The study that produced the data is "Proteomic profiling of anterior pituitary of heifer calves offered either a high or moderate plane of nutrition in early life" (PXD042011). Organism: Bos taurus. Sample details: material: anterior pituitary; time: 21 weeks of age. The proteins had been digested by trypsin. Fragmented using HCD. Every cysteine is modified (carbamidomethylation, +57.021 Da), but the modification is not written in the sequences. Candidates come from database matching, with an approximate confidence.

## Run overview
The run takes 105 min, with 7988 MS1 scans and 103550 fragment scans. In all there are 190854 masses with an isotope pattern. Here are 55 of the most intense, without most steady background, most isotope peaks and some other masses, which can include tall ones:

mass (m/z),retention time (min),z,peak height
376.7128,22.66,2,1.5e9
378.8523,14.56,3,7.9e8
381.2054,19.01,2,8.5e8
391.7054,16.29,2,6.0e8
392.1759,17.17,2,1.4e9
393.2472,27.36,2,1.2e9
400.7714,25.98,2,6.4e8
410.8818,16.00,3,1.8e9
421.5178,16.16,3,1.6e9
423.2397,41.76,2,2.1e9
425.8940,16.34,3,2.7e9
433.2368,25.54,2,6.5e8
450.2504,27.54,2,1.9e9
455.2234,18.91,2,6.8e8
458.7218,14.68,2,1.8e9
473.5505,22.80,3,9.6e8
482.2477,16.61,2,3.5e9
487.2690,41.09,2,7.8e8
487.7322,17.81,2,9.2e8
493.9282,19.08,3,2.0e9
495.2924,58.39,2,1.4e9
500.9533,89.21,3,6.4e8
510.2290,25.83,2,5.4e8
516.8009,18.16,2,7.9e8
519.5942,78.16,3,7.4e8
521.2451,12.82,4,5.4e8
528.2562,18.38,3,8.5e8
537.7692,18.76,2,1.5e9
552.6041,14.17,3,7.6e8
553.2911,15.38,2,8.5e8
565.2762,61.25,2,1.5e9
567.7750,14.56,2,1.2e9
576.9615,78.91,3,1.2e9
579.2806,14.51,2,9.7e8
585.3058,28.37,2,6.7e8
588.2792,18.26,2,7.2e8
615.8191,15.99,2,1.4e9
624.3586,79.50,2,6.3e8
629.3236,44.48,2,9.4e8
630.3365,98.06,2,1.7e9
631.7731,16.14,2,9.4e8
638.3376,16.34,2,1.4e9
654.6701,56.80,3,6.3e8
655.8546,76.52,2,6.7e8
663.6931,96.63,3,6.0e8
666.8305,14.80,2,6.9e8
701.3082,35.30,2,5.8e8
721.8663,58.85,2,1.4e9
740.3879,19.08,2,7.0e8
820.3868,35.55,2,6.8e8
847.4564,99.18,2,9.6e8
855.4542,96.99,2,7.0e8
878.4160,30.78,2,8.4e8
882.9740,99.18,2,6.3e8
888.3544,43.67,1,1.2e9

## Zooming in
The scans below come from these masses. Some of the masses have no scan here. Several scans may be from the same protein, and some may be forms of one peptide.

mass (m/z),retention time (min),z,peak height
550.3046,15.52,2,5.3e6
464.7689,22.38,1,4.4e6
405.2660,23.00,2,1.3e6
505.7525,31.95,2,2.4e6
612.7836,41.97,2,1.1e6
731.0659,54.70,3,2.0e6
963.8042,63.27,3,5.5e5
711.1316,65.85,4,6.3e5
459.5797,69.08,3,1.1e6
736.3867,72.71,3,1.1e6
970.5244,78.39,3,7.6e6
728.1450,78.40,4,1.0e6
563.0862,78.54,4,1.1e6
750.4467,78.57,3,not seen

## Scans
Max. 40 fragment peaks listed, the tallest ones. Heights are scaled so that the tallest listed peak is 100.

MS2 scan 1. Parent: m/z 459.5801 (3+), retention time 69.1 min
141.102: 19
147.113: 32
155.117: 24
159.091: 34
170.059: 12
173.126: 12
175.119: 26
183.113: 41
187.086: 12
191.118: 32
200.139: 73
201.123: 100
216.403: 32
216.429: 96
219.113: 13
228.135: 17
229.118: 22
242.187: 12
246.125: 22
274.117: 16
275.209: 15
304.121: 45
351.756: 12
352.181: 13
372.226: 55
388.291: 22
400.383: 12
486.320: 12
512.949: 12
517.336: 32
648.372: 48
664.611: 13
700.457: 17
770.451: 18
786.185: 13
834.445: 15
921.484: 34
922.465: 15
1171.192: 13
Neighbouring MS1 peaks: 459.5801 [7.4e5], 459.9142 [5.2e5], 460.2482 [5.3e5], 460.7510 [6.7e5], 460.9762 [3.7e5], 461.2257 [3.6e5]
Possible peptides:
1. NLDLSWMELKK, 0.99
Source protein: Nucleoporin 160 (NUP160, F1MZR0)
Marked peaks:
141.102: 19 n/a
147.113: 32 y1
155.117: 24 n/a
159.091: 34 imm. W
170.059: 12 n/a
173.126: 12 n/a
175.119: 26 n/a
183.113: 41 n/a
187.086: 12 n/a
191.118: 32 n/a
200.139: 73 a2
201.123: 100 n/a
216.403: 32 n/a
216.429: 96 n/a
219.113: 13 n/a
228.135: 17 b2
229.118: 22 n/a
242.187: 12 n/a
246.125: 22 n/a
274.117: 16 n/a
275.209: 15 y2
304.121: 45 n/a
351.756: 12 n/a
352.181: 13 n/a
372.226: 55 n/a
388.291: 22 y3
400.383: 12 n/a
486.320: 12 n/a
512.949: 12 n/a
517.336: 32 y4
648.372: 48 y5
664.611: 13 n/a
700.457: 17 n/a
770.451: 18 n/a
786.185: 13 n/a
834.445: 15 y6
921.484: 34 y7
922.465: 15 n/a
1171.192: 13 n/a

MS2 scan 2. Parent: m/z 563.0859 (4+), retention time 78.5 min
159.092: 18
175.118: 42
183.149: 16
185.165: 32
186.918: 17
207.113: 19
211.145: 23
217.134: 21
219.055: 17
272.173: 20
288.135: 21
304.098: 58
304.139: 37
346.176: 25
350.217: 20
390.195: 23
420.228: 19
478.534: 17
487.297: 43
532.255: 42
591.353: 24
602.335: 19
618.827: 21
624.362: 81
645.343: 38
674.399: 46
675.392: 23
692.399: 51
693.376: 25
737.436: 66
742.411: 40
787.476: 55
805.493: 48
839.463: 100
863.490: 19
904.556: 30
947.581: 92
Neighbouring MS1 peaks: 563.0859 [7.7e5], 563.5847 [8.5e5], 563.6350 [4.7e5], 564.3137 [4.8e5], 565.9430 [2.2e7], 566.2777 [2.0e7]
Possible peptides:
1. LVHLQTLVLNGNPLLHAQLR, 0.99
Source protein: FLII actin remodeling protein (FLII, A0AAA9TV36)
Marked peaks:
159.092: 18 n/a
175.118: 42 y1
183.149: 16 int(PL-CO)
185.165: 32 a2
186.918: 17 n/a
207.113: 19 n/a
211.145: 23 int(PL)
217.134: 21 n/a
219.055: 17 n/a
272.173: 20 n/a
288.135: 21 n/a
304.098: 58 n/a
304.139: 37 n/a
346.176: 25 n/a
350.217: 20 b3
390.195: 23 n/a
420.228: 19 n/a
478.534: 17 n/a
487.297: 43 y4
532.255: 42 n/a
591.353: 24 b5
602.335: 19 n/a
618.827: 21 n/a
624.362: 81 y5
645.343: 38 n/a
674.399: 46 b6-H2O
675.392: 23 b6-NH3
692.399: 51 b6
693.376: 25 n/a
737.436: 66 y6
742.411: 40 n/a
787.476: 55 b7-H2O
805.493: 48 b7
839.463: 100 n/a
863.490: 19 n/a
904.556: 30 b8
947.581: 92 y8

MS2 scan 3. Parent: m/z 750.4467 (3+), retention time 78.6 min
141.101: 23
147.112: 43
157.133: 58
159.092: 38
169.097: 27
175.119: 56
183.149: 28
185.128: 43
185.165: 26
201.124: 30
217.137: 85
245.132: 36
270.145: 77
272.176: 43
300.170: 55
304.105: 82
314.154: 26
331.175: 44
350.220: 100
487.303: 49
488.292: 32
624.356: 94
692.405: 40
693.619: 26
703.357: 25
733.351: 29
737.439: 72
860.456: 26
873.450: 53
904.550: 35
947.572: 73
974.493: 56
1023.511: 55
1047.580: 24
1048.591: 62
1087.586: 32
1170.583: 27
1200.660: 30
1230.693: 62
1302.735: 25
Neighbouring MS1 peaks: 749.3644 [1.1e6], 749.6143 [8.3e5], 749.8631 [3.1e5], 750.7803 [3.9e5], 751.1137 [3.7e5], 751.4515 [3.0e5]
The same neutral mass as scan 2, in a different charge state and at about the same time. The peaks in common include that scan's b3, b6, b8, y1, y4, y5, y6 and y8.
Possible peptides:
1. LVHLQTLVLNGNPLLHAQLR, 0.90
Source protein: FLII actin remodeling protein (FLII, A0AAA9TV36)
Marked peaks:
141.101: 23 n/a
147.112: 43 n/a
157.133: 58 n/a
159.092: 38 n/a
169.097: 27 n/a
175.119: 56 y1
183.149: 28 n/a
185.128: 43 n/a
185.165: 26 a2
201.124: 30 n/a
217.137: 85 n/a
245.132: 36 n/a
270.145: 77 n/a
272.176: 43 n/a
300.170: 55 n/a
304.105: 82 n/a
314.154: 26 n/a
331.175: 44 n/a
350.220: 100 b3
487.303: 49 y4
488.292: 32 n/a
624.356: 94 y5
692.405: 40 b6
693.619: 26 n/a
703.357: 25 n/a
733.351: 29 n/a
737.439: 72 y6
860.456: 26 n/a
873.450: 53 n/a
904.550: 35 b8
947.572: 73 y8
974.493: 56 n/a
1023.511: 55 n/a
1047.580: 24 n/a
1048.591: 62 n/a
1087.586: 32 n/a
1170.583: 27 n/a
1200.660: 30 n/a
1230.693: 62 n/a
1302.735: 25 b12

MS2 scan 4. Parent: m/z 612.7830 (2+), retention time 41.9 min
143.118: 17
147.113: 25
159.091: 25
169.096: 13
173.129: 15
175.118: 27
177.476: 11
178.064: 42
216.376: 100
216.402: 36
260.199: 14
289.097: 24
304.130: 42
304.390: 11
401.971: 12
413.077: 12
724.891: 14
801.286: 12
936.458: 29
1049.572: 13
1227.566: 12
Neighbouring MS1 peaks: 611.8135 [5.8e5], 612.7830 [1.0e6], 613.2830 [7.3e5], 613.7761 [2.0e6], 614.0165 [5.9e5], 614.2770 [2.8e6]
Possible peptides: no reliable match

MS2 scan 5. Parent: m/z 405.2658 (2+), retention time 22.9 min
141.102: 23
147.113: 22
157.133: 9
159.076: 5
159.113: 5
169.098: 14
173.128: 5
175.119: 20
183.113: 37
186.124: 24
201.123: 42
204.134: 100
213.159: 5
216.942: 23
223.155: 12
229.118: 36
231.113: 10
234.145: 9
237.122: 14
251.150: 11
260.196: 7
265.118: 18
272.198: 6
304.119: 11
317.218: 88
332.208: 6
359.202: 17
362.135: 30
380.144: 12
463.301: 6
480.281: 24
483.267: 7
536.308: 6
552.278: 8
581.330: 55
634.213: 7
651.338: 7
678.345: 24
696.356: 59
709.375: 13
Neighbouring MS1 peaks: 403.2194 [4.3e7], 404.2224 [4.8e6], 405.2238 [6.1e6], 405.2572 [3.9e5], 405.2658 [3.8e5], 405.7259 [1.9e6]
Possible peptides:
1. HLVILSK, 0.90
Source protein: Thioredoxin domain-containing protein 9 (TXNDC9, O18883)
Marked peaks:
141.102: 23 n/a
147.113: 22 y1
157.133: 9 n/a
159.076: 5 n/a
159.113: 5 n/a
169.098: 14 n/a
173.128: 5 n/a
175.119: 20 n/a
183.113: 37 n/a
186.124: 24 n/a
201.123: 42 n/a
204.134: 100 n/a
213.159: 5 n/a
216.942: 23 n/a
223.155: 12 a2
229.118: 36 n/a
231.113: 10 n/a
234.145: 9 y2
237.122: 14 n/a
251.150: 11 b2
260.196: 7 n/a
265.118: 18 n/a
272.198: 6 n/a
304.119: 11 n/a
317.218: 88 n/a
332.208: 6 n/a
359.202: 17 n/a
362.135: 30 n/a
380.144: 12 n/a
463.301: 6 b4
480.281: 24 n/a
483.267: 7 n/a
536.308: 6 n/a
552.278: 8 n/a
581.330: 55 n/a
634.213: 7 n/a
651.338: 7 n/a
678.345: 24 n/a
696.356: 59 n/a
709.375: 13 n/a

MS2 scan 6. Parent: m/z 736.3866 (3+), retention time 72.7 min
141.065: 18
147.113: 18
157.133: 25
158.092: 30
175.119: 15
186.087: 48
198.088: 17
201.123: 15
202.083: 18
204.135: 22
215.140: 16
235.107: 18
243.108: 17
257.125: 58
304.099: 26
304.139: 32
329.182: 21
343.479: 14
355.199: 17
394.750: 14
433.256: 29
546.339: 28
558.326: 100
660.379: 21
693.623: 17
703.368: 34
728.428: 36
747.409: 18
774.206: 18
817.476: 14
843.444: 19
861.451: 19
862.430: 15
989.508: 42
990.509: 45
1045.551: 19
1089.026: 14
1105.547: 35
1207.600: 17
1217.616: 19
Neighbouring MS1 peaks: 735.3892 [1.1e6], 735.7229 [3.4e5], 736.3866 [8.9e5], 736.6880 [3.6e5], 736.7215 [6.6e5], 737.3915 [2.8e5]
Possible peptides:
1. RLYLNSNQLDFDGLPSGIGK, 0.99
Source protein: FLII actin remodeling protein (FLII, A0AAA9TV36)
Marked peaks:
141.065: 18 n/a
147.113: 18 y1
157.133: 25 n/a
158.092: 30 n/a
175.119: 15 n/a
186.087: 48 n/a
198.088: 17 n/a
201.123: 15 n/a
202.083: 18 int(NS)
204.135: 22 y2
215.140: 16 n/a
235.107: 18 n/a
243.108: 17 int(NQ)
257.125: 58 n/a
304.099: 26 n/a
304.139: 32 n/a
329.182: 21 n/a
343.479: 14 n/a
355.199: 17 n/a
394.750: 14 n/a
433.256: 29 b3
546.339: 28 b4
558.326: 100 y6
660.379: 21 b5
693.623: 17 n/a
703.368: 34 n/a
728.428: 36 y8
747.409: 18 b6
774.206: 18 n/a
817.476: 14 n/a
843.444: 19 y9
861.451: 19 b7
862.430: 15 n/a
989.508: 42 b8
990.509: 45 y10
1045.551: 19 n/a
1089.026: 14 n/a
1105.547: 35 y11
1207.600: 17 n/a
1217.616: 19 b10

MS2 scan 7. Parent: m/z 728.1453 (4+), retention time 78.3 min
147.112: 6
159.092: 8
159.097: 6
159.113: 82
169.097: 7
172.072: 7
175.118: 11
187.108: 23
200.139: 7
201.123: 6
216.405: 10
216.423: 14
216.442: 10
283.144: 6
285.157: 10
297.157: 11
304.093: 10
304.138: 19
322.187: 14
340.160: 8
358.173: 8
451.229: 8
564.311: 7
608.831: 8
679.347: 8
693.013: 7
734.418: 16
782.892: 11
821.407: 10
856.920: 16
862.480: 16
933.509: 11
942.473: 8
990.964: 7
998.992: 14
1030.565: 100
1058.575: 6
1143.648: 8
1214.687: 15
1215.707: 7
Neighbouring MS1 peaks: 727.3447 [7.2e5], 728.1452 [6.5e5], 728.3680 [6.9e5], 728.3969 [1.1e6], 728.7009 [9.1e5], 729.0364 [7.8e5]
Possible peptides:
1. QTVNRGPGLGSTQGQTIALPAQGLIEFR, 0.90
Source protein: Purine rich element binding protein A (PURA, A0ABI0P7B4)
Marked peaks:
147.112: 6 n/a
159.092: 8 n/a
159.097: 6 n/a
159.113: 82 n/a
169.097: 7 n/a
172.072: 7 n/a
175.118: 11 y1
187.108: 23 n/a
200.139: 7 n/a
201.123: 6 n/a
216.405: 10 n/a
216.423: 14 n/a
216.442: 10 n/a
283.144: 6 n/a
285.157: 10 n/a
297.157: 11 int(PAQ)
304.093: 10 n/a
304.138: 19 n/a
322.187: 14 y2
340.160: 8 n/a
358.173: 8 n/a
451.229: 8 y3
564.311: 7 y4
608.831: 8 n/a
679.347: 8 n/a
693.013: 7 n/a
734.418: 16 y6
782.892: 11 b16-H2O(2+)
821.407: 10 n/a
856.920: 16 n/a
862.480: 16 y7
933.509: 11 y8
942.473: 8 n/a
990.964: 7 n/a
998.992: 14 n/a
1030.565: 100 y9
1058.575: 6 n/a
1143.648: 8 y10
1214.687: 15 y11
1215.707: 7 n/a

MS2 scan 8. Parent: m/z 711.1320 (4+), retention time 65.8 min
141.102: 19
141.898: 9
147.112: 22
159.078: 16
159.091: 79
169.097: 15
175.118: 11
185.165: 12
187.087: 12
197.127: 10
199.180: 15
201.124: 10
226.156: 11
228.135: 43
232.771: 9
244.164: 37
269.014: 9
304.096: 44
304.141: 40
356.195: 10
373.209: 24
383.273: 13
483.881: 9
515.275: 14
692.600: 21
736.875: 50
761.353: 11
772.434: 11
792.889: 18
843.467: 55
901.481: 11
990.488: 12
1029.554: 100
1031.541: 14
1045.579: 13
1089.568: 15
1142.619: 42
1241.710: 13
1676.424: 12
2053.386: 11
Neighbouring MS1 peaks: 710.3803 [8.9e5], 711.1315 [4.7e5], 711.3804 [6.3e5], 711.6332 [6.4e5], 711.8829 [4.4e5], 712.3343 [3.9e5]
Possible peptides:
1. LIRPEYAWIVQPASGAVYDRPGASPK, 0.90
Source protein: Nucleoporin 160 (NUP160, F1MZR0)
Marked peaks:
141.102: 19 int(PA-CO)
141.898: 9 n/a
147.112: 22 y1
159.078: 16 n/a
159.091: 79 imm. W
169.097: 15 int(PA)
175.118: 11 n/a
185.165: 12 n/a
187.087: 12 n/a
197.127: 10 n/a
199.180: 15 a2
201.124: 10 n/a
226.156: 11 n/a
228.135: 43 int(VQ)
232.771: 9 n/a
244.164: 37 y2
269.014: 9 n/a
304.096: 44 n/a
304.141: 40 n/a
356.195: 10 n/a
373.209: 24 n/a
383.273: 13 b3
483.881: 9 n/a
515.275: 14 b8(2+)
692.600: 21 n/a
736.875: 50 y15(2+)
761.353: 11 n/a
772.434: 11 b6
792.889: 18 n/a
843.467: 55 b7
901.481: 11 n/a
990.488: 12 y9
1029.554: 100 b8
1031.541: 14 n/a
1045.579: 13 n/a
1089.568: 15 y10
1142.619: 42 b9
1241.710: 13 b10
1676.424: 12 n/a
2053.386: 11 n/a

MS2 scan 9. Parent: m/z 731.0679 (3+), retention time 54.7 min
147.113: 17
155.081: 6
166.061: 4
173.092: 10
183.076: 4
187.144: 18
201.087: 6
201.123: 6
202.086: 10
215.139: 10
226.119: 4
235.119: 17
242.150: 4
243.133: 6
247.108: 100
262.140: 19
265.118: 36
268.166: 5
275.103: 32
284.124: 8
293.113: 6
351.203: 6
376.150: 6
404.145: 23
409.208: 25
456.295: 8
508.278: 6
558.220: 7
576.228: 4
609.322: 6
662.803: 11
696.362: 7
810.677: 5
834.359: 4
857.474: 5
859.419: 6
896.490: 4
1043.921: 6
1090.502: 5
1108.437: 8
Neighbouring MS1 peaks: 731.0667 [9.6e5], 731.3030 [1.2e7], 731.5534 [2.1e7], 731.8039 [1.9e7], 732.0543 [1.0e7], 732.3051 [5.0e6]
Possible peptides:
1. LAGASPATVAAAAAAGSGPKDPLAR, 0.60
Source protein: FLII actin remodeling protein (FLII, A0AAA9TV36), if the peptide is right
Marked peaks:
147.113: 17 n/a
155.081: 6 n/a
166.061: 4 n/a
173.092: 10 n/a
183.076: 4 n/a
187.144: 18 n/a
201.087: 6 n/a
201.123: 6 n/a
202.086: 10 n/a
215.139: 10 n/a
226.119: 4 n/a
235.119: 17 n/a
242.150: 4 b3
243.133: 6 n/a
247.108: 100 n/a
262.140: 19 n/a
265.118: 36 n/a
268.166: 5 n/a
275.103: 32 n/a
284.124: 8 n/a
293.113: 6 n/a
351.203: 6 n/a
376.150: 6 n/a
404.145: 23 n/a
409.208: 25 n/a
456.295: 8 y4
508.278: 6 n/a
558.220: 7 n/a
576.228: 4 n/a
609.322: 6 n/a
662.803: 11 n/a
696.362: 7 n/a
810.677: 5 n/a
834.359: 4 n/a
857.474: 5 n/a
859.419: 6 n/a
896.490: 4 y20(2+)
1043.921: 6 n/a
1090.502: 5 n/a
1108.437: 8 n/a

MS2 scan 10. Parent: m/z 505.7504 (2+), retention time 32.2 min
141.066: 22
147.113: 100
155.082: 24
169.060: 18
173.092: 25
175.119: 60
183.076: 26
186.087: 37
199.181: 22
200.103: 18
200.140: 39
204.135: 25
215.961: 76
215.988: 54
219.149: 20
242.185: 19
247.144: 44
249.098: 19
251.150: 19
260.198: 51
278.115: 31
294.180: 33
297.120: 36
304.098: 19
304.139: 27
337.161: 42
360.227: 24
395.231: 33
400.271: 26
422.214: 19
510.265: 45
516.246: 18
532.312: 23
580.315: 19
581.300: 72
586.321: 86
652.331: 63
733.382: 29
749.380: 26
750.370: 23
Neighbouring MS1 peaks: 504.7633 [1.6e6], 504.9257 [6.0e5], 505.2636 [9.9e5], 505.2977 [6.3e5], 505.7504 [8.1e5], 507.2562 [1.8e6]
Possible peptides:
1. GGYFPENVK, 0.65
Source protein: FLII actin remodeling protein (FLII, A0AAA9TV36), if the peptide is right
Marked peaks:
141.066: 22 n/a
147.113: 100 y1
155.082: 24 n/a
169.060: 18 n/a
173.092: 25 n/a
175.119: 60 n/a
183.076: 26 n/a
186.087: 37 n/a
199.181: 22 n/a
200.103: 18 n/a
200.140: 39 n/a
204.135: 25 n/a
215.961: 76 n/a
215.988: 54 n/a
219.149: 20 n/a
242.185: 19 n/a
247.144: 44 n/a
249.098: 19 n/a
251.150: 19 n/a
260.198: 51 n/a
278.115: 31 b3
294.180: 33 n/a
297.120: 36 n/a
304.098: 19 n/a
304.139: 27 n/a
337.161: 42 n/a
360.227: 24 y3
395.231: 33 n/a
400.271: 26 n/a
422.214: 19 n/a
510.265: 45 n/a
516.246: 18 n/a
532.312: 23 n/a
580.315: 19 n/a
581.300: 72 n/a
586.321: 86 y5
652.331: 63 n/a
733.382: 29 y6
749.380: 26 n/a
750.370: 23 n/a

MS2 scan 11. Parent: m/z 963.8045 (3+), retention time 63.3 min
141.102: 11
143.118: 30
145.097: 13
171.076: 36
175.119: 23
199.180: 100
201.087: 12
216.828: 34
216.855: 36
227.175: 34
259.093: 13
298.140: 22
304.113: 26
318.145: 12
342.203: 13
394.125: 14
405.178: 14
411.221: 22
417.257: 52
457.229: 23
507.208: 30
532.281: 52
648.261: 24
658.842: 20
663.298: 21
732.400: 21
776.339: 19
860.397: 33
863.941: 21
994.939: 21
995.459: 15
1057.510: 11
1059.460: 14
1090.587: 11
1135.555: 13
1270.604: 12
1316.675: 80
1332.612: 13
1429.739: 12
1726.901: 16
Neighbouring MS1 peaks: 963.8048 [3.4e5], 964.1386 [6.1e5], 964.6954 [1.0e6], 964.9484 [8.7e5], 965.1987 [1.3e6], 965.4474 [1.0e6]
Possible peptides:
1. LIDDYGVEEEPAELPEGTSLTVDNKR, 0.99
Source protein: Purine rich element binding protein A (PURA, A0ABI0P7B4)
Marked peaks:
141.102: 11 n/a
143.118: 30 n/a
145.097: 13 n/a
171.076: 36 n/a
175.119: 23 y1
199.180: 100 a2
201.087: 12 int(AE)
216.828: 34 n/a
216.855: 36 n/a
227.175: 34 b2
259.093: 13 int(EE)
298.140: 22 int(EPA)
304.113: 26 n/a
318.145: 12 n/a
342.203: 13 b3
394.125: 14 int(DDY)
405.178: 14 n/a
411.221: 22 int(PAEL)
417.257: 52 y3
457.229: 23 b4
507.208: 30 int(IDDY)
532.281: 52 y4
648.261: 24 n/a
658.842: 20 y12(2+)
663.298: 21 n/a
732.400: 21 y6
776.339: 19 n/a
860.397: 33 n/a
863.941: 21 y16(2+)
994.939: 21 n/a
995.459: 15 n/a
1057.510: 11 y19(2+)
1059.460: 14 n/a
1090.587: 11 y10
1135.555: 13 y21(2+)
1270.604: 12 n/a
1316.675: 80 y12
1332.612: 13 n/a
1429.739: 12 y13
1726.901: 16 y16

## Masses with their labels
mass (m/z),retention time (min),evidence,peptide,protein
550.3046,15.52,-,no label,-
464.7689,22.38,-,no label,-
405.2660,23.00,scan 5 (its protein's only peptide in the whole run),HLVILSK,TXNDC9 (rests on one peptide)
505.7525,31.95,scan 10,GGYFPENVK (uncertain),"FLII, if the peptide is right"
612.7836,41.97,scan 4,no label,-
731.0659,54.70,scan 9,LAGASPATVAAAAAAGSGPKDPLAR (uncertain),"FLII, if the peptide is right"
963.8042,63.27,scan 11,LIDDYGVEEEPAELPEGTSLTVDNKR,PURA
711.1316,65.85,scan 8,LIRPEYAWIVQPASGAVYDRPGASPK,NUP160
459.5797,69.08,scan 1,NLDLSWMELKK,NUP160
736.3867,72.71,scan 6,RLYLNSNQLDFDGLPSGIGK,FLII
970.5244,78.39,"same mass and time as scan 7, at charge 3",QTVNRGPGLGSTQGQTIALPAQGLIEFR,PURA
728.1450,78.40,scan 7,QTVNRGPGLGSTQGQTIALPAQGLIEFR,PURA
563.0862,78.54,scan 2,LVHLQTLVLNGNPLLHAQLR,FLII
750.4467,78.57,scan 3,LVHLQTLVLNGNPLLHAQLR,FLII

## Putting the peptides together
- Scans 1 and 8: 2 peptides of Nucleoporin 160 (NUP160, F1MZR0). These scans cover residues 452-462 and 1100-1125 of its 1402 residues.
- Scans 2, 3 and 6: 2 peptides of FLII actin remodeling protein (FLII, A0AAA9TV36). These scans cover residues 161-180 and 284-303 of its 1256 residues. Scans 9 and 10 may belong here too.
- Scans 7 and 11: 2 peptides of Purine rich element binding protein A (PURA, A0ABI0P7B4). These scans cover residues 172-199 and 205-230 of its 322 residues.